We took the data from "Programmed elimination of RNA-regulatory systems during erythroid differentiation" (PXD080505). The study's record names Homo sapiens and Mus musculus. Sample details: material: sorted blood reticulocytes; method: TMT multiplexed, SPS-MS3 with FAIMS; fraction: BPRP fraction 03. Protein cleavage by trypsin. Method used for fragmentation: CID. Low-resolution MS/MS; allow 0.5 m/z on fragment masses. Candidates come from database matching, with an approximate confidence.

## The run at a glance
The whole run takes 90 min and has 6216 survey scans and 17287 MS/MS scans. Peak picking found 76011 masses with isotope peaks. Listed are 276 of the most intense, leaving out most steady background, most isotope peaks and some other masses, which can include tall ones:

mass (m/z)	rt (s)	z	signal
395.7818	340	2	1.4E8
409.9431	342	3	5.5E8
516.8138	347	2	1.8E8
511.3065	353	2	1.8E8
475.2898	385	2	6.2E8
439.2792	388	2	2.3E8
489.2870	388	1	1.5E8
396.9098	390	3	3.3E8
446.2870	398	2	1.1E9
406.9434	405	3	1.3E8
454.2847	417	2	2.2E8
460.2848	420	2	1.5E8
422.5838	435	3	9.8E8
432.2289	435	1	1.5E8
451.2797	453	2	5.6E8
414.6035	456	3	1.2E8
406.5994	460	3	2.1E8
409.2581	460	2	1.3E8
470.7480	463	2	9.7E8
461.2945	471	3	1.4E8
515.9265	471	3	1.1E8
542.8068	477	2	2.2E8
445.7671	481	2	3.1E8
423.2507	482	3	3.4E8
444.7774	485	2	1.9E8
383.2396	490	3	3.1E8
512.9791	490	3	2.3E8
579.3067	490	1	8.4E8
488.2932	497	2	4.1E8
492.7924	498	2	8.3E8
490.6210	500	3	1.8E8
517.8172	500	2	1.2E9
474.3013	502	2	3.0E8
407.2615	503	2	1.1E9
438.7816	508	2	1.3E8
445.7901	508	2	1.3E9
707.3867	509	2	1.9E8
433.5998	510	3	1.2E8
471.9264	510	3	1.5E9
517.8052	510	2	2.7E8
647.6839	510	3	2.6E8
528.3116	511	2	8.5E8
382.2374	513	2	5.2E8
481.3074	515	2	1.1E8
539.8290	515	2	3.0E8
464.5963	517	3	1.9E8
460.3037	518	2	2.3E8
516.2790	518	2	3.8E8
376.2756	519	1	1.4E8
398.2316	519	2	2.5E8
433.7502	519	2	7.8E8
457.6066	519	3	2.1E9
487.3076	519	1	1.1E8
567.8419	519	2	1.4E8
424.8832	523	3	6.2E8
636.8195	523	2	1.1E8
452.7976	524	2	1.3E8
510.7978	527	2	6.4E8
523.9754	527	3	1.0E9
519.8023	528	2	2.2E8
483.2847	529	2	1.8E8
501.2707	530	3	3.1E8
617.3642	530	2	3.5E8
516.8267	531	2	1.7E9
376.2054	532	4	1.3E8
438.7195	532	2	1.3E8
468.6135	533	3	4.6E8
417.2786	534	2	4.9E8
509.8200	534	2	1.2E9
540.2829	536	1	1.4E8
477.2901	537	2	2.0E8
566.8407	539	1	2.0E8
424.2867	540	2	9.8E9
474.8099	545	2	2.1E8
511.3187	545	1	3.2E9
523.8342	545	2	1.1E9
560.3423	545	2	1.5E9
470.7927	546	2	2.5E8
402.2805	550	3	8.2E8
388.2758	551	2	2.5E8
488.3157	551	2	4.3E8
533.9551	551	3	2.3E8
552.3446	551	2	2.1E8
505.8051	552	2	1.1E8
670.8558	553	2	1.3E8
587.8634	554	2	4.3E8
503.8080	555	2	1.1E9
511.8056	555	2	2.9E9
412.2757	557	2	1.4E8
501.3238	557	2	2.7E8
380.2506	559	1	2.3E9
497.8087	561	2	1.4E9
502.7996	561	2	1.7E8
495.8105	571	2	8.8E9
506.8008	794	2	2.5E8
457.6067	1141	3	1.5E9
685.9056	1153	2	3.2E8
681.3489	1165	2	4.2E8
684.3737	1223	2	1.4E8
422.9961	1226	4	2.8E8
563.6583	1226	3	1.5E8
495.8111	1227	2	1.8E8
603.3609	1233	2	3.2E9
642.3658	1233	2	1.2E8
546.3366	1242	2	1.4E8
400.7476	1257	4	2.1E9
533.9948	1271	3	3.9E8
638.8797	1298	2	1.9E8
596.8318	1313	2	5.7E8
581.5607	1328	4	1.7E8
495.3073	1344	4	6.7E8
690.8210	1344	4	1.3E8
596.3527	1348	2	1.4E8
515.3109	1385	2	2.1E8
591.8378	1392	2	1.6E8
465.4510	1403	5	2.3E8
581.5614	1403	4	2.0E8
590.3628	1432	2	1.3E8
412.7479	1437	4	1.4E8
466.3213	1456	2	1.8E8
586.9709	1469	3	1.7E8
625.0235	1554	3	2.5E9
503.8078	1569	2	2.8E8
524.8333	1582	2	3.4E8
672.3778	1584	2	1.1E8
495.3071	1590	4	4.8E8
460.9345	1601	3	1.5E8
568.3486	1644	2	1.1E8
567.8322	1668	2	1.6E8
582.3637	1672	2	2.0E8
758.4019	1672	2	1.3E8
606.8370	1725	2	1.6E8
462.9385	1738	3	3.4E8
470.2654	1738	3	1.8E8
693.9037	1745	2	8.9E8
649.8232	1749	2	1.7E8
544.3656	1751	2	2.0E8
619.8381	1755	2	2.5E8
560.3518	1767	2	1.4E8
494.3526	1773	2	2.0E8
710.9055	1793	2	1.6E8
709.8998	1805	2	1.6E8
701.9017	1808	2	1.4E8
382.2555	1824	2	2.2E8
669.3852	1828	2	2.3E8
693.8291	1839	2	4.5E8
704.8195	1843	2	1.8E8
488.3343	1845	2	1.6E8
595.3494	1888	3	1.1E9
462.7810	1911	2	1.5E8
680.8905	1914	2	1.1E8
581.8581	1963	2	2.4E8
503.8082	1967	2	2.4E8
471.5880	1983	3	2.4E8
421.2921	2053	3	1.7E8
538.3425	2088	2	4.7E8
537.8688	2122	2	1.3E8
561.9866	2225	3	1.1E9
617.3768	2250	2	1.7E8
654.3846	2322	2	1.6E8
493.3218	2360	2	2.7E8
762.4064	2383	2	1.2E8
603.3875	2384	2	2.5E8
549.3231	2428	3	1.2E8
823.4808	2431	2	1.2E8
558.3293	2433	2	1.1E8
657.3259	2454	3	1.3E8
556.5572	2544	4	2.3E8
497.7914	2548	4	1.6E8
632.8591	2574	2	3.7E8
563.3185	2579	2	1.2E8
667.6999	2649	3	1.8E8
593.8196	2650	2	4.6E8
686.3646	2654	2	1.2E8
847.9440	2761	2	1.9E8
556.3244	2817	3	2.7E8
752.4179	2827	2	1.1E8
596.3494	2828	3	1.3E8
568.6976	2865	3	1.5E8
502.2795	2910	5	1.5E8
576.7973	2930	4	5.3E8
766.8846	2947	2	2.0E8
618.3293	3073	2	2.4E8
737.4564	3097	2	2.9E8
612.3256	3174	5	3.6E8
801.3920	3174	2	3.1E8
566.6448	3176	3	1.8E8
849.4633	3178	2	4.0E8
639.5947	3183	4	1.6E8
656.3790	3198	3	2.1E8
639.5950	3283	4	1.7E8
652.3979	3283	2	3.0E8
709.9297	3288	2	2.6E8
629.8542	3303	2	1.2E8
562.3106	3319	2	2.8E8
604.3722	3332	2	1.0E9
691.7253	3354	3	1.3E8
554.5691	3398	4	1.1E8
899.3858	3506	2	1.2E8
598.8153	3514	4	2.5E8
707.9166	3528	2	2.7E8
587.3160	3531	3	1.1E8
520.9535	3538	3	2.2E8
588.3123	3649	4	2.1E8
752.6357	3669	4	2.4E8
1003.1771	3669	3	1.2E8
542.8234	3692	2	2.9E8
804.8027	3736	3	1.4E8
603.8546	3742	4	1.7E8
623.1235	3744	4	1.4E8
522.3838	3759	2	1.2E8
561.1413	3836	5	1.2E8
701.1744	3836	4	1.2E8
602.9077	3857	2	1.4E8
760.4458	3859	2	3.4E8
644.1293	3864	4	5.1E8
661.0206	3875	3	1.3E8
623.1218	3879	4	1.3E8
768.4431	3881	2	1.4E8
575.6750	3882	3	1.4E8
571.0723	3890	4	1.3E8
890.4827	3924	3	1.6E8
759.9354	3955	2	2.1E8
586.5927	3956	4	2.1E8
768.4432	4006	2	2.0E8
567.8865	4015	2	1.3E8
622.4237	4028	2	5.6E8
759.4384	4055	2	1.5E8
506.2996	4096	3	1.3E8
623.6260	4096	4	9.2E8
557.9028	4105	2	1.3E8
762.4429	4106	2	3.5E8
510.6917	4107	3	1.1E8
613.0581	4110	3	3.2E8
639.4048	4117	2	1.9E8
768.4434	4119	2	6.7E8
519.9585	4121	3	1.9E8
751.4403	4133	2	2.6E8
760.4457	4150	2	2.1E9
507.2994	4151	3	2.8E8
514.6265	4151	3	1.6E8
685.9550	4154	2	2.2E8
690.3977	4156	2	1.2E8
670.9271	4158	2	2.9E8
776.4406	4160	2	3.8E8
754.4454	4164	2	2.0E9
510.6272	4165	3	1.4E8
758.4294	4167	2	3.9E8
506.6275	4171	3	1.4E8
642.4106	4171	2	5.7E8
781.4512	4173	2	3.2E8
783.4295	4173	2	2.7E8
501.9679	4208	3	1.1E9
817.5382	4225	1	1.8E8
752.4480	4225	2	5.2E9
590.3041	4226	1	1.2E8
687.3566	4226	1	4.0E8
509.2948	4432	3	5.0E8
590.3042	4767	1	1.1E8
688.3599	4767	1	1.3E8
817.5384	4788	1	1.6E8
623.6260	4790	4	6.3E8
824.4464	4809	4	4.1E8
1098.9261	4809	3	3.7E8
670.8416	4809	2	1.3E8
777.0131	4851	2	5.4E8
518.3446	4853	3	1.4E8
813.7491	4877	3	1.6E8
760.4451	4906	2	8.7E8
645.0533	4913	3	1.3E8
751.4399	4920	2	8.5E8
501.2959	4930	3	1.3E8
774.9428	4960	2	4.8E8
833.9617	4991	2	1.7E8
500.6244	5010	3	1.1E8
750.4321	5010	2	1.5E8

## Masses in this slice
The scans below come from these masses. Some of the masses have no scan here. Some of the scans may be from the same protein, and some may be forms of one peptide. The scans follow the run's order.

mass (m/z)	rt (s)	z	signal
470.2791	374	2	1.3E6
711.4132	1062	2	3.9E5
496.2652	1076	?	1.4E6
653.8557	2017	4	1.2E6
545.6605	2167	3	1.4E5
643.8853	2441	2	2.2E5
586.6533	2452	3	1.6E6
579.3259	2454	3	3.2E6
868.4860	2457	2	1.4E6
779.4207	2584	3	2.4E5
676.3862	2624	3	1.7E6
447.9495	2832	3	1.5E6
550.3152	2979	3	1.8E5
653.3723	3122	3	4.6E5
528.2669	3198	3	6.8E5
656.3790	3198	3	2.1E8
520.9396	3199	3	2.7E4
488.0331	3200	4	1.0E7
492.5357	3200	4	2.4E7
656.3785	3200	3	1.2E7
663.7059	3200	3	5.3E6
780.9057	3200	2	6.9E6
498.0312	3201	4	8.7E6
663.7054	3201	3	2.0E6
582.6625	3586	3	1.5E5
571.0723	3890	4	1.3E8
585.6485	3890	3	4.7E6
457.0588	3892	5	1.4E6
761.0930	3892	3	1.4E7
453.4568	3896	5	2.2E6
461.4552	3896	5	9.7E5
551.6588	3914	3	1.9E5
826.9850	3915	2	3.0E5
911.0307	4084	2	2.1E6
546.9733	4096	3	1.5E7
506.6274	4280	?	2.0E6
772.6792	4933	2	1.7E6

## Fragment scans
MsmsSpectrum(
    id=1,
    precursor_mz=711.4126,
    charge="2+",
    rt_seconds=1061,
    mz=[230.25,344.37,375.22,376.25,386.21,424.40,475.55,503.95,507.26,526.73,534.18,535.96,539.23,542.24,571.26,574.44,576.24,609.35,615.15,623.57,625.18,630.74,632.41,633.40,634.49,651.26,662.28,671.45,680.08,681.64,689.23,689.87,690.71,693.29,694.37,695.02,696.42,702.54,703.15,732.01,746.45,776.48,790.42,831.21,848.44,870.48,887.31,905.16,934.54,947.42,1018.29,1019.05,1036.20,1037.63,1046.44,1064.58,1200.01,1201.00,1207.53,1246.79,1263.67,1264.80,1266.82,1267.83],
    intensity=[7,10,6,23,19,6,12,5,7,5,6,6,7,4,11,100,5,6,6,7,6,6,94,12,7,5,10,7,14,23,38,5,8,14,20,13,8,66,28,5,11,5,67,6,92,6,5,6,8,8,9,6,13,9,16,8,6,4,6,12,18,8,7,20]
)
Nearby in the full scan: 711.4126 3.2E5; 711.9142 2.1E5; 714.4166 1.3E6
Fragment ions: 376.25 is y1; 475.55 is y2; 574.44 is y3; 689.23 is y4; 790.42 is y5; 386.21 is b1; 632.41 is b3; 848.44 is b5; 947.42 is b6; 1046.44 is b7; 671.45 is y4-H2O; 615.15 is b3-NH3; 831.21 is b5-NH3; 702.54 is precursor-H2O²⁺; 633.40 is b3 iso1
Leading candidate: [+229.1629]-RMDTDVVK[+229.1629] [high]

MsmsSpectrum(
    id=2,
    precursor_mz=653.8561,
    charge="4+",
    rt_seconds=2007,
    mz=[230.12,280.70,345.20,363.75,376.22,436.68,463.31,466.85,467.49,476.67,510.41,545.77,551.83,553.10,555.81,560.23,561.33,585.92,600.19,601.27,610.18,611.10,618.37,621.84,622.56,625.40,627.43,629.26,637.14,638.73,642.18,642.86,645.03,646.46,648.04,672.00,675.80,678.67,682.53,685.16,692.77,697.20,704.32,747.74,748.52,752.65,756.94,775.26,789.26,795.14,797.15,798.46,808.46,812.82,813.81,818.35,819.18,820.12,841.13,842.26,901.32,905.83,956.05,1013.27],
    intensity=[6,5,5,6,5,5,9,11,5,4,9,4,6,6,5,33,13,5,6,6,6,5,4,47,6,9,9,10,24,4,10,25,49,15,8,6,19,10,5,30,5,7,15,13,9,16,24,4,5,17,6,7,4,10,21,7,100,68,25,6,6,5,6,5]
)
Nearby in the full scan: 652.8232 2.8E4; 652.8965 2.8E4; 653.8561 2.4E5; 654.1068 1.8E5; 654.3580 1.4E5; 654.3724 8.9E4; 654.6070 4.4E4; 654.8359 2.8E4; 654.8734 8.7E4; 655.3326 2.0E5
Fragment ions: 376.22 is y1; 463.31 is y2; 560.23 is y3; 704.32 is y5; 625.40 is y10²⁺; 747.74 is y13²⁺; 841.13 is y15²⁺; 956.05 is y17²⁺; 756.94 is y18³⁺; 345.20 is b1; 466.85 is b4²⁺; 510.41 is b5²⁺; 682.53 is b9²⁺; 645.03 is y11-H2O²⁺ or b8-H2O²⁺; 561.33 is y3 iso1
Leading candidate: [+229.1629]-DK[+229.1629]TESVTSGPLSPEGSPSK[+229.1629] with a sodium ion in place of a proton (+21.982 Da) (unlocalised) [fairly high]

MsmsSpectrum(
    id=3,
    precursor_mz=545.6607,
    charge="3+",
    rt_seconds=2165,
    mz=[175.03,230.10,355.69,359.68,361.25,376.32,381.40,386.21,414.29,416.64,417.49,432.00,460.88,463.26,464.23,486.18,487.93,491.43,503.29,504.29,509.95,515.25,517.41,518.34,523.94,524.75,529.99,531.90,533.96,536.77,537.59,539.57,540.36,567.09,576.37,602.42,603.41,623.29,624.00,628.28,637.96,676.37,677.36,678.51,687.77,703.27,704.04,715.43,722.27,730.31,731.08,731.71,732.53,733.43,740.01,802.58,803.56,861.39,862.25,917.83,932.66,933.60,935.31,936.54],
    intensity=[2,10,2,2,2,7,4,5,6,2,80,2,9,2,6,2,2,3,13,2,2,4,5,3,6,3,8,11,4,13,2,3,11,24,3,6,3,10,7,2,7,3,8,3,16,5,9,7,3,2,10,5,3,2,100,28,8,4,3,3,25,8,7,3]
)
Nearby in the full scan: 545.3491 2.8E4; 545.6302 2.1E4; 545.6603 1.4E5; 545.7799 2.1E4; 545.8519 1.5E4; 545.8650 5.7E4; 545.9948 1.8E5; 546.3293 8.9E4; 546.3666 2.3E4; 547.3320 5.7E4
Fragment ions: 175.03 is y1; 503.29 is y4; 602.42 is y5; 715.43 is y6; 802.58 is y7; 637.96 is y9²⁺; 361.25 is b1; 417.49 is b3²⁺; 460.88 is b4²⁺; 517.41 is b5²⁺; 567.09 is b6²⁺; 623.29 is b7²⁺; 687.77 is b8²⁺; 731.08 is b9²⁺; 504.29 is y4 iso1; 603.41 is y5 iso1; 803.56 is y7 iso1
Leading candidate: [+229.1629]-MK[+229.1629]DSLVLQSR [high]

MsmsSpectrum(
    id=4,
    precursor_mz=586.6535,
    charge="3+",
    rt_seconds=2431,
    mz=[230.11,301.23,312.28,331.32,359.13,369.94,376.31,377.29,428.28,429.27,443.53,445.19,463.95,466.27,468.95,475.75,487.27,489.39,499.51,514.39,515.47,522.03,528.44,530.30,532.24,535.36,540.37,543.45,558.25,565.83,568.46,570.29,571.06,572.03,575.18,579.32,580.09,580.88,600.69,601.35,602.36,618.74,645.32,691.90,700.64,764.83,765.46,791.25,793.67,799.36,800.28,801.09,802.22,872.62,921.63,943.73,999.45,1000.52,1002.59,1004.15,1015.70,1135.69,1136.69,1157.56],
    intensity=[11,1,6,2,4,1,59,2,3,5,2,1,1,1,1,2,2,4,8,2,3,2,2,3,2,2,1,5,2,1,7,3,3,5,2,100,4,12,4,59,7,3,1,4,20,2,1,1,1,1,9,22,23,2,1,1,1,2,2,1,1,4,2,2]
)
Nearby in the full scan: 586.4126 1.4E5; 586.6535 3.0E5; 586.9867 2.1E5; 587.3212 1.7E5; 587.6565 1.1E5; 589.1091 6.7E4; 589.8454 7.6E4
Fragment ions: 376.31 is y1; 601.35 is y3; 700.64 is y10²⁺; 579.32 is b8²⁺; 570.29 is b8-H2O²⁺; 331.32 is a1; 580.88 is precursor-H2O³⁺; 377.29 is y1 iso1; 602.36 is y3 iso1
Leading candidate: [+229.1629]-EYATNLVDPQK[+229.1629] with a sodium ion in place of a proton (+21.982 Da) (unlocalised) [fairly high]

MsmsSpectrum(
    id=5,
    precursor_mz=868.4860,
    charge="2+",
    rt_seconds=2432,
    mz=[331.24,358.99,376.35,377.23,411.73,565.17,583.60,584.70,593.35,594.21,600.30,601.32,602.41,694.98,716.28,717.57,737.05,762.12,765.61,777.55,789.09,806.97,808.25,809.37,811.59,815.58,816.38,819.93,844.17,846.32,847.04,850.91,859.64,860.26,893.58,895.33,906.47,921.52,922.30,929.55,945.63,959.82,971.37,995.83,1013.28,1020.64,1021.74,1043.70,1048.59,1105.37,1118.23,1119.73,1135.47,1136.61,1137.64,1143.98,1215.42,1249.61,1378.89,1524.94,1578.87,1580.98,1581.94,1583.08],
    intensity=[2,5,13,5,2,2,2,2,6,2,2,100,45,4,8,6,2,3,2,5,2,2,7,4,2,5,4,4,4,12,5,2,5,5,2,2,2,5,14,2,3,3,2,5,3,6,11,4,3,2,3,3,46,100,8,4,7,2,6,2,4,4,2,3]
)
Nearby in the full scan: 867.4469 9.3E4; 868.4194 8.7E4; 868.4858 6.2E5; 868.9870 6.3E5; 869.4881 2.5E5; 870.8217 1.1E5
Fragment ions: 376.35 is y1; 601.32 is y3; 716.28 is y4; 815.58 is y5; 593.35 is b3; 808.25 is b5; 921.52 is b6; 1020.64 is b7; 1135.47 is b8; 331.24 is a1; 859.64 is precursor-H2O²⁺; 377.23 is y1 iso1; 594.21 is b3 iso1; 602.41 is y3 iso1; 809.37 is b5 iso1
Leading candidate: [+229.1629]-EYATNLVDPQK[+229.1629] [high]

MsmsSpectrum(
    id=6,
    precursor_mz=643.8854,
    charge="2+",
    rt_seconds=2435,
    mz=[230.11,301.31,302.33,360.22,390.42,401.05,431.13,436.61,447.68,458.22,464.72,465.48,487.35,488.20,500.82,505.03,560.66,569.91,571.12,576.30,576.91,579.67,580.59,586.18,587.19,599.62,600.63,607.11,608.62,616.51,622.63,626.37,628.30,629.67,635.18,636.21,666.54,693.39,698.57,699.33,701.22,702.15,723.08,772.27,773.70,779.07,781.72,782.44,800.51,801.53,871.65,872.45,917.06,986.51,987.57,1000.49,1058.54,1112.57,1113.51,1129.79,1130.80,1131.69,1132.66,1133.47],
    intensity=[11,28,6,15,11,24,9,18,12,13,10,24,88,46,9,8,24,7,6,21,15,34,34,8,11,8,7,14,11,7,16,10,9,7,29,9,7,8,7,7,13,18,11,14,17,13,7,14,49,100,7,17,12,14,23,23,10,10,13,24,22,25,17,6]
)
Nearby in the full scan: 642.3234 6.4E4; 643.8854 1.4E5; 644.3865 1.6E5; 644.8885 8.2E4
Fragment ions: 800.51 is y8; 986.51 is y10; 301.31 is b1; 871.65 is b7; 1112.57 is b10; 487.35 is y5 or b3; 782.44 is b6-H2O or y8-H2O; 635.18 is precursor-H2O²⁺
Leading candidate: [+229.1629]-AADTLVAGAIR [high]

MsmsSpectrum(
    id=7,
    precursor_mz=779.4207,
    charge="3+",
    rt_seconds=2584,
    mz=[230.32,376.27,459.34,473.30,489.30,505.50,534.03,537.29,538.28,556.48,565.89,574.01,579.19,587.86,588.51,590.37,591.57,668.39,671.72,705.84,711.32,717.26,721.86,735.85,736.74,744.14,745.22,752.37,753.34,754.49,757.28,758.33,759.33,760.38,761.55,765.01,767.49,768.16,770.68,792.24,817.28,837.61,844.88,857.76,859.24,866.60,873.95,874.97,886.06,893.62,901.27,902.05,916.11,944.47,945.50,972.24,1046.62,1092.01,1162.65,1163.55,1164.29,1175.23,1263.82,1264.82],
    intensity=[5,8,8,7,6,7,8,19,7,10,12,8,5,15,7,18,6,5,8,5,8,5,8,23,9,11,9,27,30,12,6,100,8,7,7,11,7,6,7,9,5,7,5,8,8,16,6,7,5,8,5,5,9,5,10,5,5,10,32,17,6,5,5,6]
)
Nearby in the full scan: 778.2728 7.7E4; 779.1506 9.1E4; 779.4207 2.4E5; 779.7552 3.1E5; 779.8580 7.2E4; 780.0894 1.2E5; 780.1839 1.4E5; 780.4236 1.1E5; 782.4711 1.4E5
Fragment ions: 376.27 is y1; 489.30 is y2; 590.37 is y3; 753.34 is y4; 866.60 is y5; 1162.65 is y8; 1263.82 is y9; 765.01 is y11²⁺; 711.32 is b4; 945.50 is b6; 473.30 is b6²⁺; 537.29 is b7²⁺; 587.86 is b8²⁺; 671.72 is b10²⁺; 735.85 is b11²⁺; 792.24 is b12²⁺; 873.95 is b13²⁺; 591.57 is y3 iso1; 754.49 is y4 iso1; 1163.55 is y8 iso1
Leading candidate: [+229.1629]-YGM[+15.9949]NPHQTPAQLYTLK[+229.1629] [high]

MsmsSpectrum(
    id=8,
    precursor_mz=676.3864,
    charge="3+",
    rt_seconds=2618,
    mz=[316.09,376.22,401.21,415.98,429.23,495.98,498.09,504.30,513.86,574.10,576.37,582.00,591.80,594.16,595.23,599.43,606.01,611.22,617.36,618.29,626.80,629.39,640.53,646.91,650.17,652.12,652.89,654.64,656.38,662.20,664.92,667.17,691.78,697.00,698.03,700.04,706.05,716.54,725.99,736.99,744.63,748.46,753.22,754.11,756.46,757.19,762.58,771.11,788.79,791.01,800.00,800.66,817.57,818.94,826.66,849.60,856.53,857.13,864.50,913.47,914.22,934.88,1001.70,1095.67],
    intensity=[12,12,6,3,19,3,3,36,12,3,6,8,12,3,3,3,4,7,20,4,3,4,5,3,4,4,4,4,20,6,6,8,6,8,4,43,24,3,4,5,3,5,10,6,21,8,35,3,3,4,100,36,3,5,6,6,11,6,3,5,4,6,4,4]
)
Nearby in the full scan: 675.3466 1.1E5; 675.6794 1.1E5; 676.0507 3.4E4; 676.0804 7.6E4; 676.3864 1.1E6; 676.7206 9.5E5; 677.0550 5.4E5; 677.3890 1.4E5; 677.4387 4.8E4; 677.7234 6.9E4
Fragment ions: 376.22 is y1; 504.30 is y2; 617.36 is y3; 716.54 is y4; 513.86 is y7²⁺; 591.80 is y8²⁺; 700.04 is y10²⁺; 756.46 is y11²⁺; 800.00 is y12²⁺; 856.53 is y13²⁺; 913.47 is y14²⁺; 316.09 is b3; 429.23 is b4; 629.39 is b6; 706.05 is b13²⁺; 762.58 is b14²⁺; 656.38 is y9²⁺ or b12²⁺; 618.29 is y3 iso1
Leading candidate: SNNISISERPVNVLQK[+229.1629] [high]

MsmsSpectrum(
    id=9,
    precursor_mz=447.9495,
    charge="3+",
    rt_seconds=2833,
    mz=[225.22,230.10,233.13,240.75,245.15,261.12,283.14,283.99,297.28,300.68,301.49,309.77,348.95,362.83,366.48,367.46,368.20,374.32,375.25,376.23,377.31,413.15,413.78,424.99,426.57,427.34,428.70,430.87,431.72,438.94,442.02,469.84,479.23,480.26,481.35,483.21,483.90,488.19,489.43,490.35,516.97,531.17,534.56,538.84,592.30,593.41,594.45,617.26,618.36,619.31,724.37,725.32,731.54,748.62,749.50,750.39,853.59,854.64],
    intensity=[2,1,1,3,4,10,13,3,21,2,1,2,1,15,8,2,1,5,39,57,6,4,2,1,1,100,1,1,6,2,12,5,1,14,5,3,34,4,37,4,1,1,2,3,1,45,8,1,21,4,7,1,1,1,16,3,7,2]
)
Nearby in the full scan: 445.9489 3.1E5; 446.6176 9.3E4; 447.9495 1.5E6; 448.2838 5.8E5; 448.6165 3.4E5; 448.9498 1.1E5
Fragment ions: 376.23 is y1; 489.43 is y2; 245.15 is y2²⁺; 618.36 is y3; 309.77 is y3²⁺; 749.50 is y4; 375.25 is y4²⁺; 431.72 is y5²⁺; 480.26 is b2; 240.75 is b2²⁺; 593.41 is b3; 297.28 is b3²⁺; 724.37 is b4; 362.83 is b4²⁺; 853.59 is b5; 427.34 is b5²⁺; 483.90 is b6²⁺; 442.02 is precursor-H2O³⁺; 377.31 is y1 iso1; 481.35 is b2 iso1; 490.35 is y2 iso1; 594.45 is b3 iso1; 619.31 is y3 iso1; 725.32 is b4 iso1; 750.39 is y4 iso1; 854.64 is b5 iso1
Leading candidate: [+229.1629]-HIIMELK[+229.1629] [high]

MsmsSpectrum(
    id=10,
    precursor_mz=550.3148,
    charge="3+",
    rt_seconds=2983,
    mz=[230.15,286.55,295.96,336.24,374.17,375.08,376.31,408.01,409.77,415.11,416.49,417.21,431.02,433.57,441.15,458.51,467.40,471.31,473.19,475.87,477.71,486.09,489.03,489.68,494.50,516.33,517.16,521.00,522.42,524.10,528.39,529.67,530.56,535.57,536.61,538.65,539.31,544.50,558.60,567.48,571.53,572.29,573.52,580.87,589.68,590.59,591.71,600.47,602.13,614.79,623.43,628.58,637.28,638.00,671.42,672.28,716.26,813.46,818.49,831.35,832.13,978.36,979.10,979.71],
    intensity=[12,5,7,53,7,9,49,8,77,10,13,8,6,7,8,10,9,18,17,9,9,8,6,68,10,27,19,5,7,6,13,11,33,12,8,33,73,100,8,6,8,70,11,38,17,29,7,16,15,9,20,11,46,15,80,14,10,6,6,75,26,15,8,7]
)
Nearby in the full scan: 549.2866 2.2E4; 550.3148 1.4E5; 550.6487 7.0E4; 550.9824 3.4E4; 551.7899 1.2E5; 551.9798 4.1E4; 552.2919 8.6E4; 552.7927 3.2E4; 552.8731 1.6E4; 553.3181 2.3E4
Fragment ions: 376.31 is y1; 590.59 is y3; 295.96 is y3²⁺; 831.35 is y6; 416.49 is y6²⁺; 538.65 is y8²⁺; 671.42 is b5; 818.49 is b6; 409.77 is b6²⁺; 530.56 is b9²⁺; 580.87 is b10²⁺; 637.28 is b11²⁺; 471.31 is y2-H2O; 628.58 is b11-H2O²⁺; 489.68 is y7²⁺ or y2; 544.50 is precursor-H2O³⁺; 591.71 is y3 iso1; 672.28 is b5 iso1
Leading candidate: [+229.1629]-GETGPM[+15.9949]VAATLK[+229.1629] [fairly high]

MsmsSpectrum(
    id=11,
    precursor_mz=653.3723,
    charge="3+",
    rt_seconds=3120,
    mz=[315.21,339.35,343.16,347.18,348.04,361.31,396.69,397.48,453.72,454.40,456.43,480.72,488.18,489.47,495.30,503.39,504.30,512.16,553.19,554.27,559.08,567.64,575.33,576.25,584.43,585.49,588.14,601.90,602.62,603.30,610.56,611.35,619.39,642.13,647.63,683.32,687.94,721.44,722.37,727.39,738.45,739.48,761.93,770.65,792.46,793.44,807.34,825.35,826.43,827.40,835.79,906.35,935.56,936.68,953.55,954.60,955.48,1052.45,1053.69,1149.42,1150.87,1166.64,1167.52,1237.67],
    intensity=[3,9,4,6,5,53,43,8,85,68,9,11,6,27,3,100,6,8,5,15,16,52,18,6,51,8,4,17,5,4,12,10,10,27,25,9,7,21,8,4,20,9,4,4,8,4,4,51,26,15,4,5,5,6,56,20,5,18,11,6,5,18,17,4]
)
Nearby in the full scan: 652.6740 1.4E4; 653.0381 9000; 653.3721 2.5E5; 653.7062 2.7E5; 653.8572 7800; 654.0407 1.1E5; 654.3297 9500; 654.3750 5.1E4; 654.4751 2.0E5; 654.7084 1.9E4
Fragment ions: 488.18 is y4; 575.33 is y5; 738.45 is y6; 825.35 is y7; 953.55 is y8; 1052.45 is y9; 1166.64 is y10; 1237.67 is y11; 619.39 is y11²⁺; 687.94 is y12²⁺; 343.16 is b1; 456.43 is b2; 584.43 is b3; 721.44 is b4; 361.31 is b4²⁺; 792.46 is b5; 396.69 is b5²⁺; 453.72 is b6²⁺; 503.39 is b7²⁺; 567.64 is b8²⁺; 935.56 is y8-H2O; 601.90 is b9-H2O²⁺; 683.32 is b10-H2O²⁺; 315.21 is a1; 610.56 is y11-H2O²⁺ or b9²⁺; 647.63 is precursor-H2O³⁺; 576.25 is y5 iso1; 585.49 is b3 iso1; 722.37 is b4 iso1; 739.48 is y6 iso1; 793.44 is b5 iso1; 826.43 is y7 iso1; 954.60 is y8 iso1
Leading candidate: [+229.1629]-LIQHANVQSYSSLIR [high]

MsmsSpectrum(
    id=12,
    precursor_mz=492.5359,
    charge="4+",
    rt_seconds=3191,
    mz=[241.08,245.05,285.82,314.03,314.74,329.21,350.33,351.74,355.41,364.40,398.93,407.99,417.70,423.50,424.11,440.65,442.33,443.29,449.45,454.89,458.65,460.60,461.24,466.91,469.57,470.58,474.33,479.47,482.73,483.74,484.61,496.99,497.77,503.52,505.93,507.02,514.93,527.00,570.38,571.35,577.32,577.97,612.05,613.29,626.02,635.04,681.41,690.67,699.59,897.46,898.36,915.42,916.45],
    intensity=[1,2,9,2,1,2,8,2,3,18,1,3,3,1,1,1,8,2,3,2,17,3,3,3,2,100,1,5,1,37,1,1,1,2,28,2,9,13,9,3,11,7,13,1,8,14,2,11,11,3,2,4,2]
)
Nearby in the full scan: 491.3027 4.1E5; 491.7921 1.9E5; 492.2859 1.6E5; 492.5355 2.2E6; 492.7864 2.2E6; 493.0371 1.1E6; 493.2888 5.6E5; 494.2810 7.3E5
Fragment ions: 364.40 is y4²⁺; 470.58 is y6²⁺; 527.00 is y7²⁺; 577.32 is y8²⁺; 635.04 is y9²⁺; 466.91 is y10³⁺; 442.33 is b2; 570.38 is b3; 285.82 is b3²⁺; 915.42 is b6; 458.65 is b6²⁺; 514.93 is b7²⁺; 626.02 is y9-H2O²⁺; 897.46 is b6-H2O; 449.45 is b6-H2O²⁺; 505.93 is b7-H2O²⁺; 612.05 is b9-H2O²⁺; 699.59 is y10²⁺ or b4; 443.29 is b2 iso1; 571.35 is b3 iso1; 898.36 is b6-H2O iso1; 916.45 is b6 iso1
Leading candidate: [+229.1629]-VLQEDTLPDLHTK[+229.1629] [high]

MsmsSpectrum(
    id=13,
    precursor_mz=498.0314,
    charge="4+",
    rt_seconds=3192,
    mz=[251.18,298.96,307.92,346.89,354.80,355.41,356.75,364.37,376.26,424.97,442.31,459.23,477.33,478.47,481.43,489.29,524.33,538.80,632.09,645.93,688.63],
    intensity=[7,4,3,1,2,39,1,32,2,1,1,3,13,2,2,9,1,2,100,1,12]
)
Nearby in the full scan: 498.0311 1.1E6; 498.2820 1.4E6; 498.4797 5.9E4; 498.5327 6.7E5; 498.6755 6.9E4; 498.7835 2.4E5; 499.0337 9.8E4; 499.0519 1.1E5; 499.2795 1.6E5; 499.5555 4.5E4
Fragment ions: 376.26 is y1; 477.33 is y2; 307.92 is y3²⁺; 364.37 is y4²⁺; 632.09 is b9²⁺; 688.63 is b10²⁺; 459.23 is y2-H2O; 478.47 is y2 iso1
Leading candidate: [+229.1629]-VLQEDTLPDLHTK[+229.1629] and a sodium ion in place of a proton (+21.982 Da), position not fixed by the fragments [fairly high]

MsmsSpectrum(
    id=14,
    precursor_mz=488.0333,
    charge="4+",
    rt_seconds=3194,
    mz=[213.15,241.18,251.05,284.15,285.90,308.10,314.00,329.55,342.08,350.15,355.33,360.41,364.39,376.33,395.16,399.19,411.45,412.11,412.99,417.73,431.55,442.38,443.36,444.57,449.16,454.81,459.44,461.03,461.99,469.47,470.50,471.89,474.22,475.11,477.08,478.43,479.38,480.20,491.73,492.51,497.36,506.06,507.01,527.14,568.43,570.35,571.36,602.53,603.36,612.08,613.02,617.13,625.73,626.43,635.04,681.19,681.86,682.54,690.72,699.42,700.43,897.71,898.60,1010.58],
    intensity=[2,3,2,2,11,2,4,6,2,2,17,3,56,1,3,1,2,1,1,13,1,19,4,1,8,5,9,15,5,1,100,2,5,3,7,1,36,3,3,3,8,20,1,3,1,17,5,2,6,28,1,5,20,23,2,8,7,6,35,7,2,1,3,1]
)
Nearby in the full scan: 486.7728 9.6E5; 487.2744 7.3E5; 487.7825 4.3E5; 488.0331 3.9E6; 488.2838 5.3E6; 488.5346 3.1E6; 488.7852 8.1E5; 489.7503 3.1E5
Compared with scan 12, the neutral mass is about 18.01 Da lighter. Recurring here: scan 12's b2, b3, b3²⁺, y4²⁺, y6²⁺ and y7²⁺. Shifted by that mass, divided by the ion's charge: that scan's b6²⁺ to 449.16, b7²⁺ to 506.06, y9²⁺ to 625.73.
Fragment ions: 364.39 is y4²⁺; 470.50 is y6²⁺; 527.14 is y7²⁺; 625.73 is y9²⁺; 417.73 is y9³⁺; 690.72 is y10²⁺; 442.38 is b2; 570.35 is b3; 285.90 is b3²⁺; 699.42 is b4; 449.16 is b6²⁺; 1010.58 is b7; 506.06 is b7²⁺; 612.08 is b9²⁺; 459.44 is y2-H2O; 443.36 is b2 iso1; 571.36 is b3 iso1; 700.43 is b4 iso1
Leading candidate: [+229.1629]-VLQEDT[-18.0106]LPDLHTK[+229.1629] [medium] or [+229.1629]-VLQED[-18.0106]TLPDLHTK[+229.1629] [very low]

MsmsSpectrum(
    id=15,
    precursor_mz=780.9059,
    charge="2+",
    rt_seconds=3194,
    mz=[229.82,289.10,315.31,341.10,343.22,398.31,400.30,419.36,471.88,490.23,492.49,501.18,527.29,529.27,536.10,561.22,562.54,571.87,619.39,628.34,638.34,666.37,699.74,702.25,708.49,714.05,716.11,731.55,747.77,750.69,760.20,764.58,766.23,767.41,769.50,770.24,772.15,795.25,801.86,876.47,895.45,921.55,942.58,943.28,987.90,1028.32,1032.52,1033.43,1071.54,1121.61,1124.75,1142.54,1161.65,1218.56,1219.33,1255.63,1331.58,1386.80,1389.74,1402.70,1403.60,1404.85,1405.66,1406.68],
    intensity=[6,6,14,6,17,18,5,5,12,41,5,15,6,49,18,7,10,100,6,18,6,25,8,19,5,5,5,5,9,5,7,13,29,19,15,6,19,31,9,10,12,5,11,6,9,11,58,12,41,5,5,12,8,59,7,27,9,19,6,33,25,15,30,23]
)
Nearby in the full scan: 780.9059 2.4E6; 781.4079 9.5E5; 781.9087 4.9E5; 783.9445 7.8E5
Fragment ions: 419.36 is y3; 490.23 is y4; 619.39 is y5; 766.23 is y6; 895.45 is y7; 1032.52 is y8; 1161.65 is y9; 1218.56 is y10; 343.22 is b1; 400.30 is b2; 529.27 is b3; 666.37 is b4; 795.25 is b5; 398.31 is b5²⁺; 942.58 is b6; 471.88 is b6²⁺; 1071.54 is b7; 1142.54 is b8; 571.87 is b8²⁺; 1255.63 is b9; 628.34 is b9²⁺; 1386.80 is b10; 289.10 is y2-NH3; 315.31 is a1; 501.18 is a3; 638.34 is a4; 772.15 is precursor-H2O²⁺; 767.41 is y6 iso1; 1033.43 is y8 iso1
Leading candidate: [+229.1629]-LGEHEFEALMR [high]

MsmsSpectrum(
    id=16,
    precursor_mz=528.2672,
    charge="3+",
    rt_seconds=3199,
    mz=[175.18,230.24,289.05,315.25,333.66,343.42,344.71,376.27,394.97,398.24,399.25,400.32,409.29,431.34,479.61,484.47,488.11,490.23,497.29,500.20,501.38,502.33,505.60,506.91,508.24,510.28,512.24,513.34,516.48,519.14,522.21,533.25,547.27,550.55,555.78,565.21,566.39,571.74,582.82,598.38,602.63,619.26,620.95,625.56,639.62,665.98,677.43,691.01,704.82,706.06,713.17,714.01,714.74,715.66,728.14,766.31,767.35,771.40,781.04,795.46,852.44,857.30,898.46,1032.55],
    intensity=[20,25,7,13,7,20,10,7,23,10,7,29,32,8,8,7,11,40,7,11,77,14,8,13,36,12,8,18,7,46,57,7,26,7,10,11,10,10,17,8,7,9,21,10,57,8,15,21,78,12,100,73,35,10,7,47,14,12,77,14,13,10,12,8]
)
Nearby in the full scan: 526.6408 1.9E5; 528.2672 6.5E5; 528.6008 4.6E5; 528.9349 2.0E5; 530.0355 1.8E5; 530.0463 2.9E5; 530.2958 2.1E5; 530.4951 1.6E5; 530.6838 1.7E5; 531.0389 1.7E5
Relative to scan 15, this peptide measures about 21.98 Da heavier. Recurring here: scan 15's b1, b2, b5, b5²⁺ and y4. Moved by the same mass, divided by the ion's charge: that scan's b8²⁺ to 582.82, b9²⁺ to 639.62.
Fragment ions: 175.18 is y1; 490.23 is y4; 394.97 is y6²⁺; 620.95 is y10²⁺; 343.42 is b1; 400.32 is b2; 333.66 is b4²⁺; 795.46 is b5; 398.24 is b5²⁺; 547.27 is b7²⁺; 582.82 is b8²⁺; 639.62 is b9²⁺; 704.82 is b10²⁺; 289.05 is y2-NH3; 315.25 is a1; 501.38 is a3
Leading candidate: [+229.1629]-LGEHEFEALMR and a sodium ion in place of a proton (+21.982 Da), position not fixed by the fragments [fairly high]

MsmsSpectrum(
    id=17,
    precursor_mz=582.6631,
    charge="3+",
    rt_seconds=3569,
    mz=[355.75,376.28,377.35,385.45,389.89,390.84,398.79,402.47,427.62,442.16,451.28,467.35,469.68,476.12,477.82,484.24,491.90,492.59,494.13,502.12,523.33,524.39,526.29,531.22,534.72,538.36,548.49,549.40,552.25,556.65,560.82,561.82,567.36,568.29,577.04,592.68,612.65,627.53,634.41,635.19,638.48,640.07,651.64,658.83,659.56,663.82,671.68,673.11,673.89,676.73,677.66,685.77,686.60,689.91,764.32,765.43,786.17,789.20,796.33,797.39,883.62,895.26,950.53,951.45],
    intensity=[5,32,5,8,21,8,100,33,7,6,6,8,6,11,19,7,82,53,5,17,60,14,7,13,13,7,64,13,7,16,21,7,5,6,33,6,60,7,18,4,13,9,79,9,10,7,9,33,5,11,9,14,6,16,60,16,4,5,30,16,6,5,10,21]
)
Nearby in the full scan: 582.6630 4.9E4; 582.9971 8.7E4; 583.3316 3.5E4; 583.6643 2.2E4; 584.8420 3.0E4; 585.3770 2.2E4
Fragment ions: 376.28 is y1; 523.33 is y2; 651.64 is y3; 764.32 is y4; 950.53 is y5; 476.12 is y5²⁺; 673.11 is y9²⁺; 796.33 is b6; 398.79 is b6²⁺; 491.90 is b7²⁺; 548.49 is b8²⁺; 612.65 is b9²⁺; 685.77 is b10²⁺; 634.41 is y3-NH3; 389.89 is b6-H2O²⁺; 577.04 is precursor-H2O³⁺; 377.35 is y1 iso1; 524.39 is y2 iso1; 765.43 is y4 iso1; 797.39 is b6 iso1
Leading candidate: [+229.1629]-GDIGSHWLQFK[+229.1629] [high]

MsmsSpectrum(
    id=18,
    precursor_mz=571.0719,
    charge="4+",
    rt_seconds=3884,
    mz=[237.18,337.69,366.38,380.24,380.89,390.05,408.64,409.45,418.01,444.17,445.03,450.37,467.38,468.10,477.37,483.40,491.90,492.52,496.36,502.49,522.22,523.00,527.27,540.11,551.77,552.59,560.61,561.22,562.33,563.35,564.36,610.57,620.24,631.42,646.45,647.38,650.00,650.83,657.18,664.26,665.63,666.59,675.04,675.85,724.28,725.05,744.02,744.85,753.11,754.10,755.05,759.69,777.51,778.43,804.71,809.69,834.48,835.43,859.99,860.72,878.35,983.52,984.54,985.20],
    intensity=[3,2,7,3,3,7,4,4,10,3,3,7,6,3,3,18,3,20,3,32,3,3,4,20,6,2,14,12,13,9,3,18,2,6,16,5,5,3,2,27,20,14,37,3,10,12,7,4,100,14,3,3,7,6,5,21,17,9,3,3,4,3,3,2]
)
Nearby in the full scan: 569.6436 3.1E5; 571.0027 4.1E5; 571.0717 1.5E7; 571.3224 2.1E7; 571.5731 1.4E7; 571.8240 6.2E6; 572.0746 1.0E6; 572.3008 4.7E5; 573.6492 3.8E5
Fragment ions: 527.27 is y4; 983.52 is y8; 560.61 is y9²⁺; 610.57 is y10²⁺; 675.04 is y11²⁺; 724.28 is y12²⁺; 753.11 is y13²⁺; 502.49 is y13³⁺; 809.69 is y14²⁺; 540.11 is y14³⁺; 859.99 is y15²⁺; 664.26 is b4; 777.51 is b5; 834.48 is b6; 418.01 is b6²⁺; 650.00 is b10²⁺; 804.71 is b13²⁺; 646.45 is b4-H2O; 483.40 is y12³⁺ or y8-H2O²⁺; 492.52 is y8²⁺ or b2; 647.38 is b4-H2O iso1; 835.43 is b6 iso1
Leading candidate: [+229.1629]-YVATLGVEVHPLVFHTNR [high]

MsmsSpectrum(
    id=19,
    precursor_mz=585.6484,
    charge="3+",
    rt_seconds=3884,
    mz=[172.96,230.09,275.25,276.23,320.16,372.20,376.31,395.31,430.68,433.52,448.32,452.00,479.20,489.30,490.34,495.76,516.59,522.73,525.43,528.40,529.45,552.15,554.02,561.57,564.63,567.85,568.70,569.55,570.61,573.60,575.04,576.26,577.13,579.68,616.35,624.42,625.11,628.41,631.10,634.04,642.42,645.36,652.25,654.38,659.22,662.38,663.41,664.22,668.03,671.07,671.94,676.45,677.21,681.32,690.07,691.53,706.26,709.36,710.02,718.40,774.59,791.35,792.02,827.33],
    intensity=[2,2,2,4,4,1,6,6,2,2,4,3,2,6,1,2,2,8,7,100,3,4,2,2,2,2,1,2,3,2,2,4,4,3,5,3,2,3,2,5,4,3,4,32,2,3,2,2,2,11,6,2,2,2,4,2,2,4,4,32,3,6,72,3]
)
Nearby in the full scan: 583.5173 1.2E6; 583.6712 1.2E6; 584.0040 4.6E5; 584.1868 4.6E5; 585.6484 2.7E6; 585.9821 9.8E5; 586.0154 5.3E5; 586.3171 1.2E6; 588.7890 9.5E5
Fragment ions: 376.31 is y1; 489.30 is y2; 525.43 is y6²⁺; 654.38 is y8²⁺; 718.40 is y9²⁺; 792.02 is y10²⁺; 528.40 is y10³⁺; 320.16 is b3; 448.32 is b4; 577.13 is b5; 522.73 is y10-NH3³⁺ or y10-H2O³⁺; 490.34 is y2 iso1
Leading candidate: TAFQEEFIHYLK[+229.1629] [high]

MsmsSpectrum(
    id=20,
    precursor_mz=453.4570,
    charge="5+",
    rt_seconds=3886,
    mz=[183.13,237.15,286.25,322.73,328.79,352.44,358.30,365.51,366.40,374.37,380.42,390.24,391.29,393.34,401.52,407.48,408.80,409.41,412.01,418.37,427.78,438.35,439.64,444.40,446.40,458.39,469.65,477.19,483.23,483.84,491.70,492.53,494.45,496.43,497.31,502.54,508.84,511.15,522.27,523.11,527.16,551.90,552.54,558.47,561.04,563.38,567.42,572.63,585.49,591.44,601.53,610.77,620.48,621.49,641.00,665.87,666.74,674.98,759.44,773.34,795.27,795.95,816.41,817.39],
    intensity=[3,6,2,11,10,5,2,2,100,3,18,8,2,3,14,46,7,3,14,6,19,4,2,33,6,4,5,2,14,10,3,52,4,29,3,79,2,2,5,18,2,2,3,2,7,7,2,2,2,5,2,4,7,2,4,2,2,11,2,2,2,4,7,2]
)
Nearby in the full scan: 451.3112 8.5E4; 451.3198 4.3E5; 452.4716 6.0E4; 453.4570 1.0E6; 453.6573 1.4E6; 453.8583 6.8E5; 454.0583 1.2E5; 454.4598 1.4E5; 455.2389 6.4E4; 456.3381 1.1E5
Against scan 18, the neutral mass is about 18.01 Da lighter. Shared peaks include that scan's y4, y9²⁺, y11²⁺ and y13³⁺. Moved by the same mass, divided by the ion's charge: scan 18's b5 to 759.44, b6 to 816.41, b10²⁺ to 641.00.
Fragment ions: 390.24 is y3; 527.16 is y4; 561.04 is y9²⁺; 407.48 is y10³⁺; 674.98 is y11²⁺; 502.54 is y13³⁺; 393.34 is b1; 563.38 is b3; 759.44 is b5; 380.42 is b5²⁺; 816.41 is b6; 523.11 is b8²⁺; 641.00 is b10²⁺; 492.53 is b2 or y8²⁺; 391.29 is y3 iso1; 817.39 is b6 iso1
Leading candidate: [+229.1629]-YVAT[-18.0106]LGVEVHPLVFHTNR [fairly high]

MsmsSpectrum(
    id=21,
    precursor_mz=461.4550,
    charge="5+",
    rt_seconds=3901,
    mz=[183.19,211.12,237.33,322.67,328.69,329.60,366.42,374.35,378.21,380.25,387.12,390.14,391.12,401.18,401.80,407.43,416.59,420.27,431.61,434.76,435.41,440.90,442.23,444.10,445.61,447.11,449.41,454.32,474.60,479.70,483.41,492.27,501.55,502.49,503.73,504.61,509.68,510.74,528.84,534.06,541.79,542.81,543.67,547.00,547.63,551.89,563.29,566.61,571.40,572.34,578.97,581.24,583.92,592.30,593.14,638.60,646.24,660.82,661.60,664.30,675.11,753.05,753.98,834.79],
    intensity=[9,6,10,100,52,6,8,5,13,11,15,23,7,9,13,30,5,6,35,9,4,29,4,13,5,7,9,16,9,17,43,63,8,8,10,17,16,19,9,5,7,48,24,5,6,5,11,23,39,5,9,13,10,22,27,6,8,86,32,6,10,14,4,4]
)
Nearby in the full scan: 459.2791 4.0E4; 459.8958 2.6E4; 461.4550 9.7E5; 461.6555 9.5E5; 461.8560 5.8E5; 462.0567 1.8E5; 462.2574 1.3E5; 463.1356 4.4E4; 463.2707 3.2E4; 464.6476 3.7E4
Fragment ions: none
Leading candidate: none found

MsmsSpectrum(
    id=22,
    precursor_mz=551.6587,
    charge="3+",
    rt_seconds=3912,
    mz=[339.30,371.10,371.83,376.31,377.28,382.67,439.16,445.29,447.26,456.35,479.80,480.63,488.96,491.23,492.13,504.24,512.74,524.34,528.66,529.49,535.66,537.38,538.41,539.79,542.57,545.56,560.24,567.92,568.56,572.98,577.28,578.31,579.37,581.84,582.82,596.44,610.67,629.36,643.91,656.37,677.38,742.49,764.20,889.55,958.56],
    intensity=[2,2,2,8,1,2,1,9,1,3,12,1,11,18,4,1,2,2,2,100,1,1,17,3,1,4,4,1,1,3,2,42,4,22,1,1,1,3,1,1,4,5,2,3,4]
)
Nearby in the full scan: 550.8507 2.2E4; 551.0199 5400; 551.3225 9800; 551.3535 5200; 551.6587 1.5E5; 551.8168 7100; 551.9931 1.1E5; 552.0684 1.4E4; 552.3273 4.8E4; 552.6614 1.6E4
Fragment ions: 376.31 is y1; 491.23 is y2; 578.31 is y3; 677.38 is y4; 456.35 is y6²⁺; 445.29 is b2; 629.36 is b4; 742.49 is b5; 371.83 is b5²⁺; 889.55 is b6; 488.96 is b7²⁺; 538.41 is b8²⁺; 581.84 is b9²⁺; 560.24 is y3-H2O; 958.56 is b7-H2O; 479.80 is b7-H2O²⁺; 529.49 is b8-H2O²⁺; 572.98 is b9-H2O²⁺; 377.28 is y1 iso1; 492.13 is y2 iso1; 579.37 is y3 iso1
Leading candidate: [+229.1629]-SQLALFSVSDK[+229.1629] [high]

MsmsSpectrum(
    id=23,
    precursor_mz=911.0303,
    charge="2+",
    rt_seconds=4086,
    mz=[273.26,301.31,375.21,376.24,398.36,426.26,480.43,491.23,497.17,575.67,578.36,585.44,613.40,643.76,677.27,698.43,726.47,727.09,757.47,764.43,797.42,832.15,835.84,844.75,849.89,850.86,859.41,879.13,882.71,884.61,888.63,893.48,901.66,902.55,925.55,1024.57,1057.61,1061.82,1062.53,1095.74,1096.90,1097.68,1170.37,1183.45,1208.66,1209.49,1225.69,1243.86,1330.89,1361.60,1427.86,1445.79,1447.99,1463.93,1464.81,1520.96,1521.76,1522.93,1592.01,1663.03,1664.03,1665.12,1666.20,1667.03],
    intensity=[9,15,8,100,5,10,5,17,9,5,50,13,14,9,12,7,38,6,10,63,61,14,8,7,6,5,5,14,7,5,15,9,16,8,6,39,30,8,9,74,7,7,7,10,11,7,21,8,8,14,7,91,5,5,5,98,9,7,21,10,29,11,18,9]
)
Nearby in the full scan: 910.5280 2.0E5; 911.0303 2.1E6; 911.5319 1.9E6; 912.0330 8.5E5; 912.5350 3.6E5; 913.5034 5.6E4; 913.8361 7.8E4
Relative to scan 22, this peptide measures about 168.09 Da heavier. Shared peaks include scan 22's y1, y2, y3 and y4. Moved by the same mass: that scan's b2 to 613.40 (b4 here), b4 to 797.42 (b6 here), b6 to 1057.61 (b8 here).
Fragment ions: 376.24 is y1; 491.23 is y2; 578.36 is y3; 677.27 is y4; 764.43 is y5; 1024.57 is y7; 1095.74 is y8; 1208.66 is y9; 1520.96 is y12; 301.31 is b1; 398.36 is b2; 613.40 is b4; 726.47 is b5; 797.42 is b6; 1057.61 is b8; 1243.86 is b10; 1330.89 is b11; 1445.79 is b12; 1225.69 is b10-H2O; 1427.86 is b12-H2O; 273.26 is a1; 585.44 is a4; 698.43 is a5; 893.48 is b7-NH3 or y6-H2O; 1096.90 is y8 iso1; 1209.49 is y9 iso1; 1521.76 is y12 iso1
Leading candidate: [+229.1629]-APSQLALFSVSDK[+229.1629] [high]

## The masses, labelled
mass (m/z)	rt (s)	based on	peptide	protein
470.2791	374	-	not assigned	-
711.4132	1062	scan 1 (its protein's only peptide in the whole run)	[+229.1629]-RMDTDVVK[+229.1629]	Ube2h (rests on one peptide)
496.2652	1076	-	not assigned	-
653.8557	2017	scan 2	[+229.1629]-DK[+229.1629]TESVTSGPLSPEGSPSK[+229.1629] with a sodium ion in place of a proton (+21.982 Da) (unlocalised)	Add2
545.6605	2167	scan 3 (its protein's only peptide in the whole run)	[+229.1629]-MK[+229.1629]DSLVLQSR	Ciao1 (rests on one peptide)
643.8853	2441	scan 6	[+229.1629]-AADTLVAGAIR	Adck5
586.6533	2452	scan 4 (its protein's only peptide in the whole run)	[+229.1629]-EYATNLVDPQK[+229.1629], carrying a sodium ion in place of a proton (+21.982 Da) at an undetermined site	Slc43a1 (rests on one peptide)
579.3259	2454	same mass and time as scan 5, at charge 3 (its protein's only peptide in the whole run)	[+229.1629]-EYATNLVDPQK[+229.1629]	Slc43a1 (rests on one peptide)
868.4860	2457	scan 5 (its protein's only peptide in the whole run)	[+229.1629]-EYATNLVDPQK[+229.1629]	Slc43a1 (rests on one peptide)
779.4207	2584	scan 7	[+229.1629]-YGM[+15.9949]NPHQTPAQLYTLK[+229.1629]	Atic
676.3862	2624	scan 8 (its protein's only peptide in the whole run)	SNNISISERPVNVLQK[+229.1629]	Tbce (rests on one peptide)
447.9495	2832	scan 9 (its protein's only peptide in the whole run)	[+229.1629]-HIIMELK[+229.1629]	Kntc1 (rests on one peptide)
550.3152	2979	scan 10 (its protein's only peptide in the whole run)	[+229.1629]-GETGPM[+15.9949]VAATLK[+229.1629]	Ryr2 (rests on one peptide)
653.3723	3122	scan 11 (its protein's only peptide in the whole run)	[+229.1629]-LIQHANVQSYSSLIR	Stxbp2 (rests on one peptide)
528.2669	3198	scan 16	[+229.1629]-LGEHEFEALMR with a sodium ion in place of a proton (+21.982 Da); the site is not settled	Add2
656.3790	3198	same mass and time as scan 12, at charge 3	[+229.1629]-VLQEDTLPDLHTK[+229.1629]	Bsg
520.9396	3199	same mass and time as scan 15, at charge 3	[+229.1629]-LGEHEFEALMR	Add2
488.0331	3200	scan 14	[+229.1629]-VLQEDT[-18.0106]LPDLHTK[+229.1629] (site uncertain)	Bsg
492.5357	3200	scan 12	[+229.1629]-VLQEDTLPDLHTK[+229.1629]	Bsg
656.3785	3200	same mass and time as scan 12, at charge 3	[+229.1629]-VLQEDTLPDLHTK[+229.1629]	Bsg
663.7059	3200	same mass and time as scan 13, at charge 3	[+229.1629]-VLQEDTLPDLHTK[+229.1629], carrying a sodium ion in place of a proton (+21.982 Da) at an undetermined site	Bsg
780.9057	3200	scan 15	[+229.1629]-LGEHEFEALMR	Add2
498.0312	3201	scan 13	[+229.1629]-VLQEDTLPDLHTK[+229.1629] + a sodium ion in place of a proton (+21.982 Da) (site open)	Bsg
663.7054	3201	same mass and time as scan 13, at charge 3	[+229.1629]-VLQEDTLPDLHTK[+229.1629] and a sodium ion in place of a proton (+21.982 Da), position not fixed by the fragments	Bsg
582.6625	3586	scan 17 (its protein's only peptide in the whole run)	[+229.1629]-GDIGSHWLQFK[+229.1629]	Urgcp (rests on one peptide)
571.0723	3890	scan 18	[+229.1629]-YVATLGVEVHPLVFHTNR	Ran
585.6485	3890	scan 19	TAFQEEFIHYLK[+229.1629]	Ncapg
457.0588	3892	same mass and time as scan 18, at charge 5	[+229.1629]-YVATLGVEVHPLVFHTNR	Ran
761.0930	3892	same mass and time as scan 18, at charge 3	[+229.1629]-YVATLGVEVHPLVFHTNR	Ran
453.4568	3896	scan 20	[+229.1629]-YVAT[-18.0106]LGVEVHPLVFHTNR	Ran
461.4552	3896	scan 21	not assigned	-
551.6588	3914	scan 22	[+229.1629]-SQLALFSVSDK[+229.1629]	Atic
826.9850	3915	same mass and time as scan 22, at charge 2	[+229.1629]-SQLALFSVSDK[+229.1629]	Atic
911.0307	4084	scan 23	[+229.1629]-APSQLALFSVSDK[+229.1629]	Atic
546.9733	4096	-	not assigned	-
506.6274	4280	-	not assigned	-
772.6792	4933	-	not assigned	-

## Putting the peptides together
- Scans 2, 15 and 16: 2 peptides of Beta-adducin (Add2, Q9QYB8). These scans cover residues 360-370 and 681-699 of its 725 residues.
- Scans 7, 22 and 23: 3 peptides of Bifunctional purine biosynthesis protein ATIC (Atic, Q9CWJ9). These scans cover residues 2-14 and 208-223 of its 592 residues.